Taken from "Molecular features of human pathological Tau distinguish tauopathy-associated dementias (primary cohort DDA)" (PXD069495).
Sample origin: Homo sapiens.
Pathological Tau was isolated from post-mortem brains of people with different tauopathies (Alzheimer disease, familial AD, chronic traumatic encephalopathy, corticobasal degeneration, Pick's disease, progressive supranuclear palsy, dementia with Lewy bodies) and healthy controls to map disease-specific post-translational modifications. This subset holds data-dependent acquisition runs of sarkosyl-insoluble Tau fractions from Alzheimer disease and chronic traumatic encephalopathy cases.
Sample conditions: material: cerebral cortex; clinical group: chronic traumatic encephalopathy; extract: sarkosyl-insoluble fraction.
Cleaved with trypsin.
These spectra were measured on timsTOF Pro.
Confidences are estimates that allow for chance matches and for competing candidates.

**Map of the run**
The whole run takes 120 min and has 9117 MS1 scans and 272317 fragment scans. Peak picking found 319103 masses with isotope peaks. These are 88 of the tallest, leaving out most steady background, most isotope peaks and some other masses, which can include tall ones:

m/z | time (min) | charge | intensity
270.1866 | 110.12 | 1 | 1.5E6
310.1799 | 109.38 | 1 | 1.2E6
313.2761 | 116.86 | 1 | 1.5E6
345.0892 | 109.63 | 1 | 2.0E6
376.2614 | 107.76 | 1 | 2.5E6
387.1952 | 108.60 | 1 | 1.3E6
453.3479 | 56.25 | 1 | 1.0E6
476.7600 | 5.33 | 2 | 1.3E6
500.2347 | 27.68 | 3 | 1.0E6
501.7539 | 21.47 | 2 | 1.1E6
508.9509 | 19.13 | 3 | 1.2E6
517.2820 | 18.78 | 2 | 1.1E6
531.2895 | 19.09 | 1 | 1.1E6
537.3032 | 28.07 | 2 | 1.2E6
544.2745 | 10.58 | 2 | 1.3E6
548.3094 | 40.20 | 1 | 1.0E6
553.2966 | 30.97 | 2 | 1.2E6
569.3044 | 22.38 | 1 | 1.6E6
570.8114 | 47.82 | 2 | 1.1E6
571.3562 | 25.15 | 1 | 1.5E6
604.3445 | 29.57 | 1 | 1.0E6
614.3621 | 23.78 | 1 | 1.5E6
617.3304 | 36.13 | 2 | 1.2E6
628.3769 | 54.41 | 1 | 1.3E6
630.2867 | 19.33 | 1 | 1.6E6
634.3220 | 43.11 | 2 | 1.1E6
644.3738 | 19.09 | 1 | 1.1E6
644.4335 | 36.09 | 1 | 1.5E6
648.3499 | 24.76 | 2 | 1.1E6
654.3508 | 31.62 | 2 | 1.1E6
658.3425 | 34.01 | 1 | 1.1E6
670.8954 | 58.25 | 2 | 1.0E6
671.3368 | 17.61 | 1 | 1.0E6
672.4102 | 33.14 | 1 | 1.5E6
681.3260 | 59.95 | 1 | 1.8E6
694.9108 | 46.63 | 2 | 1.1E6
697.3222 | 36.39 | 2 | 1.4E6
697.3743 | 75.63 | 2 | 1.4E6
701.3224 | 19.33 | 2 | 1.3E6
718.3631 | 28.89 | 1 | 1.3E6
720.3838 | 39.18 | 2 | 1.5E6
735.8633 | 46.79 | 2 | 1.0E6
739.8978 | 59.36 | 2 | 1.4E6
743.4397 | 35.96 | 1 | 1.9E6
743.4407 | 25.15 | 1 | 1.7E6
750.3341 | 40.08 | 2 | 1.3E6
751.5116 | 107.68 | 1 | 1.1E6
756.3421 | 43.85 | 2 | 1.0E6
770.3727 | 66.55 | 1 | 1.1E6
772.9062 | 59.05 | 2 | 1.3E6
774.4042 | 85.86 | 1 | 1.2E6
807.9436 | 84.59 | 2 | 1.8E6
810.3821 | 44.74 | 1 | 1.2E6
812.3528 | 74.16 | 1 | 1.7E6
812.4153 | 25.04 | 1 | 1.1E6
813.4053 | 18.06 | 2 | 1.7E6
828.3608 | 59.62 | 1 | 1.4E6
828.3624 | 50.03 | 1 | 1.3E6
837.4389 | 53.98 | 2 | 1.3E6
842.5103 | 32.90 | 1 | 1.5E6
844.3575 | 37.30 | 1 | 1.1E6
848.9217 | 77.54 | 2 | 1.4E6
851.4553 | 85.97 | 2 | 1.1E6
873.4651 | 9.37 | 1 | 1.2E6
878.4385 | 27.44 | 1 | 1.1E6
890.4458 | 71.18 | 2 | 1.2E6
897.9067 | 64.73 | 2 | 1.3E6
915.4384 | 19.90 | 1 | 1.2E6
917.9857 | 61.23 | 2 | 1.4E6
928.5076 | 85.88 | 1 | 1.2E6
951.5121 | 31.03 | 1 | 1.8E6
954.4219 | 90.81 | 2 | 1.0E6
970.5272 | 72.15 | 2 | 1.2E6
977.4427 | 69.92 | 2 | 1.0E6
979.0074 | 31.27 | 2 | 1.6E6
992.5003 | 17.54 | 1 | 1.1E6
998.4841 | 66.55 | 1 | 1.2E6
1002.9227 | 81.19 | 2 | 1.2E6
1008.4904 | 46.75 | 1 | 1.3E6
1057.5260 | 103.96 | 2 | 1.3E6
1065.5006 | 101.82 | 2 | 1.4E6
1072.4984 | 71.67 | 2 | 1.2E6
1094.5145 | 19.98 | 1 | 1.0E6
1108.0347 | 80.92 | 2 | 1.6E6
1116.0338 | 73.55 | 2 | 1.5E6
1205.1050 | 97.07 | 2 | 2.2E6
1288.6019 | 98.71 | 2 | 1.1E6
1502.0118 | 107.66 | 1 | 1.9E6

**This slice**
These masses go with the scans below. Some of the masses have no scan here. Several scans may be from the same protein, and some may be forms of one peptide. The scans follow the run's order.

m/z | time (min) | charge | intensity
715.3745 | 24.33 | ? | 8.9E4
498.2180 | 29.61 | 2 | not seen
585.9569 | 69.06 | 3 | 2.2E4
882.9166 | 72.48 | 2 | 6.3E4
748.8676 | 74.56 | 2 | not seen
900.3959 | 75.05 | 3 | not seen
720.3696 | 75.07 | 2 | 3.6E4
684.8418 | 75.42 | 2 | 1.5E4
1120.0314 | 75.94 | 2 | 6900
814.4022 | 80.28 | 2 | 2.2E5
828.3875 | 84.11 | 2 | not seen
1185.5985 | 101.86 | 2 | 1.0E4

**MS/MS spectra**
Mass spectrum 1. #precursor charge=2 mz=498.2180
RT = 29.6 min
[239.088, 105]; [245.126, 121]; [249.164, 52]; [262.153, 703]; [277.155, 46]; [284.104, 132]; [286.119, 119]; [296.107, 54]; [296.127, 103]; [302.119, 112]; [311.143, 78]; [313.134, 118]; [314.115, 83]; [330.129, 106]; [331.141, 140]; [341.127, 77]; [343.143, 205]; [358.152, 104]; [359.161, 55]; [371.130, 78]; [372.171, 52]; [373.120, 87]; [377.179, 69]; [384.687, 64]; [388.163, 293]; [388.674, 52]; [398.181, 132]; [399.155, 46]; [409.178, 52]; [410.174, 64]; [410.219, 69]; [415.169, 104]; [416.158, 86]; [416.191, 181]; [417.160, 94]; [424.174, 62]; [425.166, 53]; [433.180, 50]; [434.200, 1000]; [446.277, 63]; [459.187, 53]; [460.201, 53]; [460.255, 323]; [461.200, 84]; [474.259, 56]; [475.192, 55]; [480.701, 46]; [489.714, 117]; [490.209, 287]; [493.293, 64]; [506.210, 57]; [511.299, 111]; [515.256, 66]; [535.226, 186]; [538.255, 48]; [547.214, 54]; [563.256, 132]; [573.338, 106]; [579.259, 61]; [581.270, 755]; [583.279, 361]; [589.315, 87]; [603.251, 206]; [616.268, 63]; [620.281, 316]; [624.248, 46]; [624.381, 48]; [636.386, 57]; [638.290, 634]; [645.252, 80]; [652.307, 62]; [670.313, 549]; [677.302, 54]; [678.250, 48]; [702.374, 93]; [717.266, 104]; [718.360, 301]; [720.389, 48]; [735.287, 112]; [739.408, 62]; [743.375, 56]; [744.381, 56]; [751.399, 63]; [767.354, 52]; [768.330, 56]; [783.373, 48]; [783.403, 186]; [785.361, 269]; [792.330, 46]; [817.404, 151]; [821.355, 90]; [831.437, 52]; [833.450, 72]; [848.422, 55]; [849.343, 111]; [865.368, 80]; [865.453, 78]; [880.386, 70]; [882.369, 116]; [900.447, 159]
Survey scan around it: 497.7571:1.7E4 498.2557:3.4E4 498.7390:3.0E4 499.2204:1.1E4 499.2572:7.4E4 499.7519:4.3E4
Putative peptide: no peptide assigned

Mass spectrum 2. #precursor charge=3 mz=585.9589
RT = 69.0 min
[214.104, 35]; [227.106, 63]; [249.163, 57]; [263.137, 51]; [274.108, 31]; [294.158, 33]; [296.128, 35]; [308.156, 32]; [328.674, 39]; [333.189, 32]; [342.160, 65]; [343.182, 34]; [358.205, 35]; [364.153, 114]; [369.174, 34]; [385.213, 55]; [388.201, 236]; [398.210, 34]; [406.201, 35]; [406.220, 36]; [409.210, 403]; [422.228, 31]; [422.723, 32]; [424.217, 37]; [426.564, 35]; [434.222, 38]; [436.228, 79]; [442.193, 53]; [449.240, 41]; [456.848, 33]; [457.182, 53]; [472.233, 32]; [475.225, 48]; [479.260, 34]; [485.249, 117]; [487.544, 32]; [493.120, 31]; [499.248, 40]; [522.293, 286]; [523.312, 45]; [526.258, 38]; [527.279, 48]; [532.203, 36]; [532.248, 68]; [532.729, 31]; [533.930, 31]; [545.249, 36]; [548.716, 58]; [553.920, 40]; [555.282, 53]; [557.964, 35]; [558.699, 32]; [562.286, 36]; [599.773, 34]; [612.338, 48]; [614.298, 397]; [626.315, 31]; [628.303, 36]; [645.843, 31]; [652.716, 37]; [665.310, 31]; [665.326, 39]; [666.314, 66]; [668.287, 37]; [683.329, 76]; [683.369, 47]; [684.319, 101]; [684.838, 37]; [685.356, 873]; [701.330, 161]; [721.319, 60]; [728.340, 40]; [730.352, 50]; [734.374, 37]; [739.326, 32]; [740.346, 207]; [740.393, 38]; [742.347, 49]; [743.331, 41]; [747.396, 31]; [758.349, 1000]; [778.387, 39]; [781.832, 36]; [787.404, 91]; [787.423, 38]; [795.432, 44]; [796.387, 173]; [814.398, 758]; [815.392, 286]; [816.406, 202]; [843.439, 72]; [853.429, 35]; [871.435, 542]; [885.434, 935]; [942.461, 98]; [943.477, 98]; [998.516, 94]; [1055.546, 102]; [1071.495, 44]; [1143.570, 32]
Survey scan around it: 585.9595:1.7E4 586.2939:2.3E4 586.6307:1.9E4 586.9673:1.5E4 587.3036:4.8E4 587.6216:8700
Putative peptide: KMGAPESGLAEYLFDK [99%]
Protein: Ferritin heavy chain (FTH1, P02794)
What each peak is: 342.160 is b7-H2O(2+); 343.182 is y5(2+); 364.153 is int(AEY); 388.201 is b4; 409.210 is y3; 434.222 is y7-H2O(2+); 485.249 is b5; 522.293 is y4; 614.298 is b6; 665.326 is b13-H2O(2+); 684.838 is y12(2+); 685.356 is y5; 701.330 is b7; 730.352 is a8; 740.346 is b8-H2O; 758.349 is b8; 796.387 is y6-H2O; 814.398 is y6; 843.439 is a9; 853.429 is b9-H2O; 871.435 is b9; 885.434 is y7; 942.461 is b10; 998.516 is y8; 1055.546 is y9

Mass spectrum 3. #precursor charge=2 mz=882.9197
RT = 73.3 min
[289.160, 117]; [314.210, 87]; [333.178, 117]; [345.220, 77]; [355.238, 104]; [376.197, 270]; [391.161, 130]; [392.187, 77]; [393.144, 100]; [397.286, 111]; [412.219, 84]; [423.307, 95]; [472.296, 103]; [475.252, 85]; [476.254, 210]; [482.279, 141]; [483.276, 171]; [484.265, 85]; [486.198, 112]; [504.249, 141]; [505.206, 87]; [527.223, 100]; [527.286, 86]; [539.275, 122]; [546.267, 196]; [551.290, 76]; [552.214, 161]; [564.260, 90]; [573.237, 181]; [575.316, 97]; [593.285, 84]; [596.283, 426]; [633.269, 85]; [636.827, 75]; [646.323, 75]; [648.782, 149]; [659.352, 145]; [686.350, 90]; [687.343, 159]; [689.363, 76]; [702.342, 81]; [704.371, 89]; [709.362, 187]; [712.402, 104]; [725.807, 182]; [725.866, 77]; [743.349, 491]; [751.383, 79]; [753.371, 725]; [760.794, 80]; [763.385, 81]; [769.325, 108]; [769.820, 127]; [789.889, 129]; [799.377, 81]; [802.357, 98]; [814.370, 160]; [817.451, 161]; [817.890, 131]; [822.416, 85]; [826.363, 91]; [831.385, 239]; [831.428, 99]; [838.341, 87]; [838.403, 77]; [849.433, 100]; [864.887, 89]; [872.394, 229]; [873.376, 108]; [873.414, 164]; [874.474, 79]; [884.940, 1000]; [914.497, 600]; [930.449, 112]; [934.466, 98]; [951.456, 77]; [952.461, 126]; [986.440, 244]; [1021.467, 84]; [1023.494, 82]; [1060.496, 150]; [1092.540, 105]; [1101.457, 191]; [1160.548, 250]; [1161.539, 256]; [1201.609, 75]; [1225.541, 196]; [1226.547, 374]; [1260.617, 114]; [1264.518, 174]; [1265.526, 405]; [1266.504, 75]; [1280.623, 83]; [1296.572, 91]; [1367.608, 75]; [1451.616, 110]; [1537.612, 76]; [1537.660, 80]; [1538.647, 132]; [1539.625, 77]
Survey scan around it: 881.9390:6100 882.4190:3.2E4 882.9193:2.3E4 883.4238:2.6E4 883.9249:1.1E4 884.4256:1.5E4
Putative peptide: MGAPESGLAEYLFDKH [90%]
Protein: Ferritin heavy chain (FTH1, P02794)
What each peak is: 486.198 is b5; 546.267 is y4; 573.237 is b6; 659.352 is y5; 743.349 is b8; 753.371 is y13(2+); 814.370 is b9; 822.416 is y6; 951.456 is y7

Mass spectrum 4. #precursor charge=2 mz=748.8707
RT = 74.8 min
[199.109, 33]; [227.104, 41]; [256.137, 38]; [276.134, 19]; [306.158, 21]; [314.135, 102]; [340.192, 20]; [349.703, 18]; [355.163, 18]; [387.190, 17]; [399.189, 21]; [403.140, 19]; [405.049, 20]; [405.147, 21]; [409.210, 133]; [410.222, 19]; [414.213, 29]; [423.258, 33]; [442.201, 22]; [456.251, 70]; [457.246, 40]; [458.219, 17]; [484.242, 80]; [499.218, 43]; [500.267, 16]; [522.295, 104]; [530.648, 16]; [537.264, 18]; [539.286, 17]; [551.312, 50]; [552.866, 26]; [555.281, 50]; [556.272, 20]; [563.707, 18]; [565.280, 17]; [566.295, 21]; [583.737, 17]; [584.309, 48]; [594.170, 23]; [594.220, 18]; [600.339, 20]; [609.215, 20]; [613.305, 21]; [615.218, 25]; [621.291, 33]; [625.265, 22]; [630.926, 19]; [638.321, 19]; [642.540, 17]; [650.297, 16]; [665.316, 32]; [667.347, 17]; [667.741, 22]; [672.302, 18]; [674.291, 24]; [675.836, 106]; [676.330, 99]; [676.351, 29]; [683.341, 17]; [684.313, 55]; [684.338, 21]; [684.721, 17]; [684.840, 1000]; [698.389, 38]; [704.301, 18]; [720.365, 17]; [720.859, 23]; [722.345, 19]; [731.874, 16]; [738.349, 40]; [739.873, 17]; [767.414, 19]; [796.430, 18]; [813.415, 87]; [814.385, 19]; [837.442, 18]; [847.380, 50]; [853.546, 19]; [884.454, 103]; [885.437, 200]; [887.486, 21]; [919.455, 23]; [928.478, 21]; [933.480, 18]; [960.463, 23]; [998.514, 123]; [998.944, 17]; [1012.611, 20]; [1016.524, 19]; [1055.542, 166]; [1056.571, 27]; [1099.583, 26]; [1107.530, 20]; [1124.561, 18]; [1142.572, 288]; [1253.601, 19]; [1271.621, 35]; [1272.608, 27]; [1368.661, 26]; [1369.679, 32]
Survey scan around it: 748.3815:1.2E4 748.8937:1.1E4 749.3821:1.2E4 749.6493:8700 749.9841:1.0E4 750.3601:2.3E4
Relative to scan 2, the neutral mass is about 259.13 Da lighter. Shared peaks include scan 2's y3, y4, y7, y8, y9 and y12(2+). Moved by the same mass: that scan's b6 to 355.163 (b4 here), b7 to 442.201 (b5 here), b8 to 499.218 (b6 here), b10 to 683.341 (b8 here).
Putative peptide: GAPESGLAEYLFDK [99%]
Protein: Ferritin heavy chain (FTH1, P02794)
What each peak is: 199.109 is int(PE-CO); 227.104 is int(PE); 314.135 is int(PES); 355.163 is b4; 387.190 is int(ESGL); 409.210 is y3; 442.201 is b5; 484.242 is int(PESGL); 499.218 is b6; 522.295 is y4; 555.281 is int(PESGLA); 665.316 is b8-H2O; 667.347 is y5-H2O; 675.836 is y12-H2O(2+); 676.330 is y12-NH3(2+); 683.341 is b8; 684.840 is y12(2+); 720.365 is y13(2+); 739.873 is prec-H2O(2+); 885.437 is y7; 998.514 is y8; 1055.542 is y9; 1124.561 is y10-H2O; 1142.572 is y10; 1253.601 is y11-H2O; 1271.621 is y11; 1368.661 is y12

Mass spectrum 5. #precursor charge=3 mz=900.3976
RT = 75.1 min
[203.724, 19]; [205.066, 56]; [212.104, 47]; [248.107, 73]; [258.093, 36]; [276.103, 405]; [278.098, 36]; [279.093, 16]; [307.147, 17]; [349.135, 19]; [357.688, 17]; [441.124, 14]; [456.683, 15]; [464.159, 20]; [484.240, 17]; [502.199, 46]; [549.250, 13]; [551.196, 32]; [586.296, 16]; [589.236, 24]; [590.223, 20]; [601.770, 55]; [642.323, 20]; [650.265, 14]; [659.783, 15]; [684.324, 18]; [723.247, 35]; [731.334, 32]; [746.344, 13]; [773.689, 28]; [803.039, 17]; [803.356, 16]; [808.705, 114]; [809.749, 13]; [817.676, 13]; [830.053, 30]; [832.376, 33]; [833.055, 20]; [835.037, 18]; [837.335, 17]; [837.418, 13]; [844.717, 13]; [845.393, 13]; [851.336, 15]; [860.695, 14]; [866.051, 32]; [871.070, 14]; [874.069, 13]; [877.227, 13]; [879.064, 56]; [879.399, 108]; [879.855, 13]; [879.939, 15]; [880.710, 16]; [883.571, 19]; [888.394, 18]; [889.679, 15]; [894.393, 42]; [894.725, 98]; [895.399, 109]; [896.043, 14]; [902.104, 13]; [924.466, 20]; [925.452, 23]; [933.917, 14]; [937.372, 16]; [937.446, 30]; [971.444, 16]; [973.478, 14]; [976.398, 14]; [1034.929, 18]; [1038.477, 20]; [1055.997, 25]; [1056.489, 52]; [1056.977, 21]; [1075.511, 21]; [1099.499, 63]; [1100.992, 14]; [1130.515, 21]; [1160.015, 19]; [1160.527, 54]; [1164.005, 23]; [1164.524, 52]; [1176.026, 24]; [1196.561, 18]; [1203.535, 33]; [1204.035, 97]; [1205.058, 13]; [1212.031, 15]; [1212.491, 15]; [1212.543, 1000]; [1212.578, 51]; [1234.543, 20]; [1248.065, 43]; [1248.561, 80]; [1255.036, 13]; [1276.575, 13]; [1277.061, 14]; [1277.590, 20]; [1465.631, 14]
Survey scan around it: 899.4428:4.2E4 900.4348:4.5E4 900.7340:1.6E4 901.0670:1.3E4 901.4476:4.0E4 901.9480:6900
Putative peptide: M(ox)GAPESGLAEYLFDKHTLGDSDNES [99%]
Protein: Ferritin heavy chain (FTH1, P02794)
What each peak is: 205.066 is b2; 212.104 is b3-CH4SO; 248.107 is a3; 258.093 is b3-H2O; 276.103 is b3; 349.135 is y3; 464.159 is y4; 484.240 is int(PESGL); 502.199 is b5; 551.196 is y5; 589.236 is b6; 601.770 is y11(2+); 650.265 is y12-H2O(2+); 723.247 is y7; 808.705 is y22(3+); 832.376 is y23(3+); 879.064 is prec-CH4SO(3+); 879.399 is prec-CH4SO(3+)+i; 894.393 is prec-H2O(3+); 894.725 is prec-NH3(3+); 937.372 is y9; 1055.997 is y19(2+); 1056.489 is y19(2+)+i; 1099.499 is y20(2+); 1164.005 is y21(2+); 1176.026 is b22(2+); 1203.535 is y22-H2O(2+); 1204.035 is y22-NH3(2+); 1212.543 is y22(2+); 1248.065 is y23(2+); 1248.561 is y23(2+)+i; 1276.575 is y24(2+)

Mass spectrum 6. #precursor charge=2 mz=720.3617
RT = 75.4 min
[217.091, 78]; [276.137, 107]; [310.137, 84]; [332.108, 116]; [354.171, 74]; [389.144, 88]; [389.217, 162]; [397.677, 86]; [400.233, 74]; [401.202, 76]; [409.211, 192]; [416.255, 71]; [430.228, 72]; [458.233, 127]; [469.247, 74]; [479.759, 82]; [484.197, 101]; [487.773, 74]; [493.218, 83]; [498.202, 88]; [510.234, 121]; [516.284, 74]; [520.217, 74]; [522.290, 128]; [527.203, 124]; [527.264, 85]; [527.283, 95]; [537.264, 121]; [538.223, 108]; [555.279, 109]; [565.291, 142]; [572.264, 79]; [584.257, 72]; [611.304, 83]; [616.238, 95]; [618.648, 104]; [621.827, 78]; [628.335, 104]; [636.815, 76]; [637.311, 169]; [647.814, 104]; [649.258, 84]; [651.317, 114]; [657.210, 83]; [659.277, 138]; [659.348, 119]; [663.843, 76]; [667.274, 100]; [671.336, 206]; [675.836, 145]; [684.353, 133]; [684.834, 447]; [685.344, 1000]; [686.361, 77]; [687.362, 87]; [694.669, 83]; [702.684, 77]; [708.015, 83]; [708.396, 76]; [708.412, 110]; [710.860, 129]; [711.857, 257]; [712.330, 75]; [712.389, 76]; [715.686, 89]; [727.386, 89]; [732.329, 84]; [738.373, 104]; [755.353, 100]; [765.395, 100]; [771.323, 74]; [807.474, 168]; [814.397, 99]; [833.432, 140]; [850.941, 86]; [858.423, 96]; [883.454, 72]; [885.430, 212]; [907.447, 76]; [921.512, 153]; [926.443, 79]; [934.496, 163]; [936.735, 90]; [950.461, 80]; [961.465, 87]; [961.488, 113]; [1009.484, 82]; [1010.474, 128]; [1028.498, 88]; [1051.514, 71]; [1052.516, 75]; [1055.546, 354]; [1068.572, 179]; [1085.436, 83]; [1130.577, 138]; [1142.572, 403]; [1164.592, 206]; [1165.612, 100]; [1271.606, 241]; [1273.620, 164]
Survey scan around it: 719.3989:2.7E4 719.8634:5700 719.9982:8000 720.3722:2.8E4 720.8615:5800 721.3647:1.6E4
Against scan 4, the neutral mass is about 57.02 Da lighter. The peaks in common include scan 4's y3, y4, y7, y9, y10, y11 and y12(2+).
Putative peptide: APESGLAEYLFDK [99%]
Protein: Ferritin heavy chain (FTH1, P02794)
What each peak is: 409.211 is y3; 522.290 is y4; 527.283 is a6; 537.264 is b6-H2O; 555.279 is b6; 675.836 is y12-H2O(2+); 684.834 is y12(2+); 685.344 is y5; 755.353 is b8; 814.397 is y6; 885.430 is y7; 1055.546 is y9; 1142.572 is y10; 1271.606 is y11

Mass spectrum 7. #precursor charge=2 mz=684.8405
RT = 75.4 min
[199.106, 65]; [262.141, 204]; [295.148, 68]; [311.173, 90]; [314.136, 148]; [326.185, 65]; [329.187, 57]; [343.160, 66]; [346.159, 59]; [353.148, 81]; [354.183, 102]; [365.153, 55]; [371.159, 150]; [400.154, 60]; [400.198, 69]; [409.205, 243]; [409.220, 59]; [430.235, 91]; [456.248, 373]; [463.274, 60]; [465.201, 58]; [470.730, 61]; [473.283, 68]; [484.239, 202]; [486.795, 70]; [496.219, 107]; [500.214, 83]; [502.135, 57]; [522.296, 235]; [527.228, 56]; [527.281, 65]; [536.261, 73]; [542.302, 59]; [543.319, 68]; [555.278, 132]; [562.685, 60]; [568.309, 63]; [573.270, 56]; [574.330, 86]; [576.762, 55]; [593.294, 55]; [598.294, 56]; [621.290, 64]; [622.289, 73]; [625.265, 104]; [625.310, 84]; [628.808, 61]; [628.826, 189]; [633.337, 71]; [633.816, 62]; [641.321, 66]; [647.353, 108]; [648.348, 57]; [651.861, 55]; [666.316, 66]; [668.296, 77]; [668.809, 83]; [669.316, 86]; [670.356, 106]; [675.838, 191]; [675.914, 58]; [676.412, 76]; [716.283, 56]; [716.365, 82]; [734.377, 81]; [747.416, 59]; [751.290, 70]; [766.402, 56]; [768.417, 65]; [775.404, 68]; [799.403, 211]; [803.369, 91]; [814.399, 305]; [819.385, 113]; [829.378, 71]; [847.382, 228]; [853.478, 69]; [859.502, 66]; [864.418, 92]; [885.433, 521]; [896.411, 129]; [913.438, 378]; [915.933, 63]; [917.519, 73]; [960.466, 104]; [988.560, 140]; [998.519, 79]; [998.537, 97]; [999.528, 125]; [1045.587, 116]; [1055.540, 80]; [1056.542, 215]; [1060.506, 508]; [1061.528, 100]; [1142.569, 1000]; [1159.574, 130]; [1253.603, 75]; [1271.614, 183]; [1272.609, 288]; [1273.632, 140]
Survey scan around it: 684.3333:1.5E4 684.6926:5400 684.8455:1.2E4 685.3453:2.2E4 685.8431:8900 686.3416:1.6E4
Compared with scan 6, this peptide measures about 71.04 Da lighter. Recurring here: scan 6's y3, y4, y6, y7, y9, y10 and y11. Moved by the same mass: that scan's b6 to 484.239 (b5 here).
Putative peptide: PESGLAEYLFDK [99%]
Protein: Ferritin heavy chain (FTH1, P02794)
What each peak is: 199.106 is a2; 262.141 is y2; 314.136 is b3; 343.160 is a4; 353.148 is b4-H2O; 371.159 is b4; 409.205 is y3; 456.248 is a5; 484.239 is b5; 522.296 is y4; 527.281 is a6; 555.278 is b6; 666.316 is b7-H2O; 675.838 is prec-H2O(2+); 814.399 is y6; 819.385 is a8; 829.378 is b8-H2O; 847.382 is b8; 885.433 is y7; 960.466 is b9; 998.519 is y8; 1055.540 is y9; 1142.569 is y10; 1253.603 is y11-H2O; 1271.614 is y11

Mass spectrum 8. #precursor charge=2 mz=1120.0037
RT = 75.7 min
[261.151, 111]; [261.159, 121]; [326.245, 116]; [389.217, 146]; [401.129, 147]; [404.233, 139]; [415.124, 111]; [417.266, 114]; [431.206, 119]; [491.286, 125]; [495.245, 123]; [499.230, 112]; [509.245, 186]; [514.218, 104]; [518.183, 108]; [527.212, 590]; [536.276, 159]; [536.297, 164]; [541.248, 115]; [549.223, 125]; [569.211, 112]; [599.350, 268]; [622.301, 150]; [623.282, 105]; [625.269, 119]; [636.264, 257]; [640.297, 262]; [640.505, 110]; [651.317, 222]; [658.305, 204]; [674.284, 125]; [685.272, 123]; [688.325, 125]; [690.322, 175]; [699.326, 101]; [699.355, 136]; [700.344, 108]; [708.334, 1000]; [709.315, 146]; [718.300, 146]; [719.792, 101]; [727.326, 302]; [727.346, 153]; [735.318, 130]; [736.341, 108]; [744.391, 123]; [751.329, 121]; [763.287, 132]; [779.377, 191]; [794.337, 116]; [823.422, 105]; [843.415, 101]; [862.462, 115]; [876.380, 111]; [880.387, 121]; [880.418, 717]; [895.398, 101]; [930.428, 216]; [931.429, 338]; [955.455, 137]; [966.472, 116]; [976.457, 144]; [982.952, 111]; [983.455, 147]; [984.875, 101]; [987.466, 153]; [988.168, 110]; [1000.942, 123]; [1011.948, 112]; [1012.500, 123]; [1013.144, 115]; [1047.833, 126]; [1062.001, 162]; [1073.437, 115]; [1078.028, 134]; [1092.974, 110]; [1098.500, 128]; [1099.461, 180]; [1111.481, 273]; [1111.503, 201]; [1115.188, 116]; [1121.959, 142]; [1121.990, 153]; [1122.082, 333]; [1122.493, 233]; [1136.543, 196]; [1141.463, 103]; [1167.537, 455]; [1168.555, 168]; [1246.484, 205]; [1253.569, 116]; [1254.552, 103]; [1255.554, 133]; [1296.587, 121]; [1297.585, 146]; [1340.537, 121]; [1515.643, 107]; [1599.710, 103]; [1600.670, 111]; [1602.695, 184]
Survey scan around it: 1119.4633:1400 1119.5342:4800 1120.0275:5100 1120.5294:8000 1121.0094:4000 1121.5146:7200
Putative peptide: DTYFLSSEEC(pam)ITAGDFQNK [99%]
Protein: Nuclear protein localization protein 4 homolog (NPLOC4, Q8TAT6)
What each peak is: 261.159 is y2; 389.217 is y3; 527.212 is b4; 536.276 is y4; 640.297 is b5; 651.317 is y5; 690.322 is y6-H2O; 708.334 is y6; 709.315 is b6-H2O; 727.326 is b6; 779.377 is y7; 880.418 is y8; 930.428 is y16(2+); 976.457 is y9-NH3; 1011.948 is y17(2+); 1111.481 is prec-NH3(2+); 1167.537 is y10; 1246.484 is b10; 1296.587 is y11; 1297.585 is y11+i; 1599.710 is y14

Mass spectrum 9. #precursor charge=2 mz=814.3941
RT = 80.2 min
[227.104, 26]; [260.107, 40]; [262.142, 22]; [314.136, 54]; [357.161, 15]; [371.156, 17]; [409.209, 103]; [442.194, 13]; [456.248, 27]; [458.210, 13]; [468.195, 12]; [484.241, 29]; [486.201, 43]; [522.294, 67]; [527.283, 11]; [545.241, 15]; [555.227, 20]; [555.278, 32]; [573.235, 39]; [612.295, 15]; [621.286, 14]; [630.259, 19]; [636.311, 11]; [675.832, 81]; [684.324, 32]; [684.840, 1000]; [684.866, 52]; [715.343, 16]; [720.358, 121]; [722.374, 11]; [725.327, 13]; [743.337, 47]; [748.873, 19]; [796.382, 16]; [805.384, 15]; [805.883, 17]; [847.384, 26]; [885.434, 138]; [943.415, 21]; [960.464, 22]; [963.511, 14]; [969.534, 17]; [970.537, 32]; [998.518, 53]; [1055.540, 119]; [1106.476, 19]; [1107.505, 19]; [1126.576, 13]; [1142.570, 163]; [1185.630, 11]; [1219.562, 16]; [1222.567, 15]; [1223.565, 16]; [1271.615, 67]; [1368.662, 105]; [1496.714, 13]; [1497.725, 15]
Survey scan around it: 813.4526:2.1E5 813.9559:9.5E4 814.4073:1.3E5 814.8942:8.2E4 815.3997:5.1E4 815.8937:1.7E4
Against scan 2, the neutral mass is about 128.08 Da lighter. The peaks in common include that scan's y3, y4, y7, y8, y9 and y12(2+). Shifted by that mass: scan 2's b5 to 357.161 (b4 here), b7 to 573.235 (b6 here), b8 to 630.259 (b7 here), b9 to 743.337 (b8 here).
Putative peptide: MGAPESGLAEYLFDK [99%]
Protein: Ferritin heavy chain (FTH1, P02794)
What each peak is: 227.104 is int(PE); 260.107 is b3; 262.142 is y2; 314.136 is int(PES); 357.161 is b4; 371.156 is int(PESG); 409.209 is y3; 458.210 is a5; 468.195 is b5-H2O; 484.241 is int(PESGL); 486.201 is b5; 522.294 is y4; 545.241 is a6; 555.227 is b6-H2O; 555.278 is int(PESGLA); 573.235 is b6; 630.259 is b7; 636.311 is y11(2+); 675.832 is y12-H2O(2+); 684.840 is y12(2+); 715.343 is a8; 720.358 is y13(2+); 725.327 is b8-H2O; 743.337 is b8; 748.873 is y14(2+); 805.384 is prec-H2O(2+); 805.883 is prec-NH3(2+); 885.434 is y7; 943.415 is b10; 998.518 is y8; 1055.540 is y9; 1106.476 is b11; 1142.570 is y10; 1219.562 is b12; 1271.615 is y11; 1368.662 is y12; 1496.714 is y14; 1497.725 is y14+i

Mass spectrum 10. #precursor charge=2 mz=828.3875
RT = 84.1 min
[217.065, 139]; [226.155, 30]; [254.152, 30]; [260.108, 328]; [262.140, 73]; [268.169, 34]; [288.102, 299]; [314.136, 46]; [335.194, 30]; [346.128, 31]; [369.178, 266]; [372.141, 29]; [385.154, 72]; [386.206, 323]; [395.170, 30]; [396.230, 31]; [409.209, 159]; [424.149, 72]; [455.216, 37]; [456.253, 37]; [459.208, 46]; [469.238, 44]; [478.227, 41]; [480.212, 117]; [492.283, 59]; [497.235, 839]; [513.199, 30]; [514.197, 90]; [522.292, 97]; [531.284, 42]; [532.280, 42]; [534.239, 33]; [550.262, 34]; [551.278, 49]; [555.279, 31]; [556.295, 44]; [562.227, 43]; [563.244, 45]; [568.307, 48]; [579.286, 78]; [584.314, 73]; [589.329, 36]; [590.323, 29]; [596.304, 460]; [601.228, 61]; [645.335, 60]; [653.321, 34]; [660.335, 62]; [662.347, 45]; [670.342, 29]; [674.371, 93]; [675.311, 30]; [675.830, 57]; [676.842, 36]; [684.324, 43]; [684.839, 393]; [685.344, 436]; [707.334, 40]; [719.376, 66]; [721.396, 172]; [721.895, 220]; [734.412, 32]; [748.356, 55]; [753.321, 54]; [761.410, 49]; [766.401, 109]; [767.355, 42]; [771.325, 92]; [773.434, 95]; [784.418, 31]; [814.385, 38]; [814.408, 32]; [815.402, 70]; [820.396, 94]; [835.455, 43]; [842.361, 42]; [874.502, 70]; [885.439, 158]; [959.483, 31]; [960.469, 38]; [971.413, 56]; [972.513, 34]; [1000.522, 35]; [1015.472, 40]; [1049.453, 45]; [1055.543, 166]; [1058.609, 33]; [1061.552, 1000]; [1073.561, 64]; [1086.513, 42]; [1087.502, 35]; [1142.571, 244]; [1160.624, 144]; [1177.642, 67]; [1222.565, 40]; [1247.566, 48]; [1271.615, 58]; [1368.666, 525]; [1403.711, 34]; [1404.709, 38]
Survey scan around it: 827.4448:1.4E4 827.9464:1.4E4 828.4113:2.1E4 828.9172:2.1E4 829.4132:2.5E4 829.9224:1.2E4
Compared with scan 9, this peptide measures about 27.99 Da heavier. Shared peaks include that scan's y3, y4, y7, y9, y10, y11, y12 and y12(2+). Moved by the same mass: scan 9's b3 to 288.102, b4 to 385.154, b5 to 514.197, b6 to 601.228, b8 to 771.325.
Putative peptide: (fo)-MGAPESGLAEYLFDK [85%]
Protein: Ferritin heavy chain (FTH1, P02794)
What each peak is: 217.065 is b2; 260.108 is a3; 262.140 is y2; 288.102 is b3; 314.136 is int(PES); 385.154 is b4; 409.209 is y3; 514.197 is b5; 522.292 is y4; 555.279 is int(PESGLA); 601.228 is b6; 675.830 is y12-H2O(2+); 684.839 is y12(2+); 685.344 is y12(2+)+i; 753.321 is b8-H2O; 771.325 is b8; 814.408 is y6; 842.361 is b9; 885.439 is y7; 971.413 is b10; 1055.543 is y9; 1142.571 is y10; 1247.566 is b12; 1271.615 is y11; 1368.666 is y12

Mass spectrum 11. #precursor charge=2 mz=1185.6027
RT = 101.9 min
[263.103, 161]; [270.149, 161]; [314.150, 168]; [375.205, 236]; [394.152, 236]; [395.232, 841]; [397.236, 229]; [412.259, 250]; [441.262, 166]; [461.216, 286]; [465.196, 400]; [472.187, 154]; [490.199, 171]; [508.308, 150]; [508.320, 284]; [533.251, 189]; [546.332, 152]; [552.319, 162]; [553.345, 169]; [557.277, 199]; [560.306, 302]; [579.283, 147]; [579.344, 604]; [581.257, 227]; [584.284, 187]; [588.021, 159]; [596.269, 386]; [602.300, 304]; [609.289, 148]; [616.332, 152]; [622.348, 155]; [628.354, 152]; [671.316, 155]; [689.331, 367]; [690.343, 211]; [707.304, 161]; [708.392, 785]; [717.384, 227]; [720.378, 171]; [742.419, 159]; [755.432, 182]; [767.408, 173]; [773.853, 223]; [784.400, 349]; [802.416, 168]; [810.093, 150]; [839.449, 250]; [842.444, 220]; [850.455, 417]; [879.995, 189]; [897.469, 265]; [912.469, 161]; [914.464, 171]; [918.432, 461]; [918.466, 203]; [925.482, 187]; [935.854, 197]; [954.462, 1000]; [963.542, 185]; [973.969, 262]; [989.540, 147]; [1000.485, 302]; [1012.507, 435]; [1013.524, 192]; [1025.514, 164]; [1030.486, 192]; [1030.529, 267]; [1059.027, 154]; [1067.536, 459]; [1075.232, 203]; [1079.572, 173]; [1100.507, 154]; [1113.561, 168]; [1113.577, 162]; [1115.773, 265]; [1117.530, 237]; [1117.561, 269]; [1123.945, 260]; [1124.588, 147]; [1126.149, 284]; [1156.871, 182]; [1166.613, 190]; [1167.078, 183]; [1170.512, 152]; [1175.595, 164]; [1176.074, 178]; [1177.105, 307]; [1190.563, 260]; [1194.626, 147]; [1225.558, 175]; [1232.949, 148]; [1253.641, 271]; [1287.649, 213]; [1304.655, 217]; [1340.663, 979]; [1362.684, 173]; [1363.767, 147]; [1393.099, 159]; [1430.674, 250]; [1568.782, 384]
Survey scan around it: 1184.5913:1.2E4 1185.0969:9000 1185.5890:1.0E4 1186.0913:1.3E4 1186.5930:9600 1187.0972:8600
Putative peptide: GSLLGC(pam)SIDISSVLDMEAITFK [99%]
Protein: Calpain-1 catalytic subunit (CAPN1, P07384)
What each peak is: 395.232 is y3; 490.199 is int(C(pam)SID); 508.308 is y4; 579.344 is y5; 584.284 is b6-H2O; 602.300 is b6; 671.316 is b7-H2O; 689.331 is b7; 708.392 is y6; 784.400 is b8-H2O; 802.416 is b8; 839.449 is y7; 954.462 is y8; 1000.485 is y18(2+); 1012.507 is b10-H2O; 1030.529 is b10; 1067.536 is y9; 1113.577 is y20(2+); 1117.561 is b11; 1166.613 is y10; 1177.105 is prec-NH3(2+); 1253.641 is y11; 1340.663 is y12; 1568.782 is y14

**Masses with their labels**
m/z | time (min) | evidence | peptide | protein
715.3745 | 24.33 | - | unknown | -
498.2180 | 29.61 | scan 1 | unknown | -
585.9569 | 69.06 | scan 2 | KMGAPESGLAEYLFDK | FTH1
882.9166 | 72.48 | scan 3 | MGAPESGLAEYLFDKH | FTH1
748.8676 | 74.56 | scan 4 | GAPESGLAEYLFDK | FTH1
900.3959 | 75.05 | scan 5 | M(ox)GAPESGLAEYLFDKHTLGDSDNES | FTH1
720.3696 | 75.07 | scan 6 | APESGLAEYLFDK | FTH1
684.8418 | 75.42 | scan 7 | PESGLAEYLFDK | FTH1
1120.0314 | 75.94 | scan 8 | DTYFLSSEEC(pam)ITAGDFQNK | NPLOC4
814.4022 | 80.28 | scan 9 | MGAPESGLAEYLFDK | FTH1
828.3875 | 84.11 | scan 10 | (fo)-MGAPESGLAEYLFDK | FTH1
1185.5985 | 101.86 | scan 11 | GSLLGC(pam)SIDISSVLDMEAITFK | CAPN1

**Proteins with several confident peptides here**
- Scans 2, 3, 4, 5, 6, 7, 9 and 10: 7 peptides of Ferritin heavy chain (FTH1, P02794). These scans cover residues 158-183 of its 183 residues.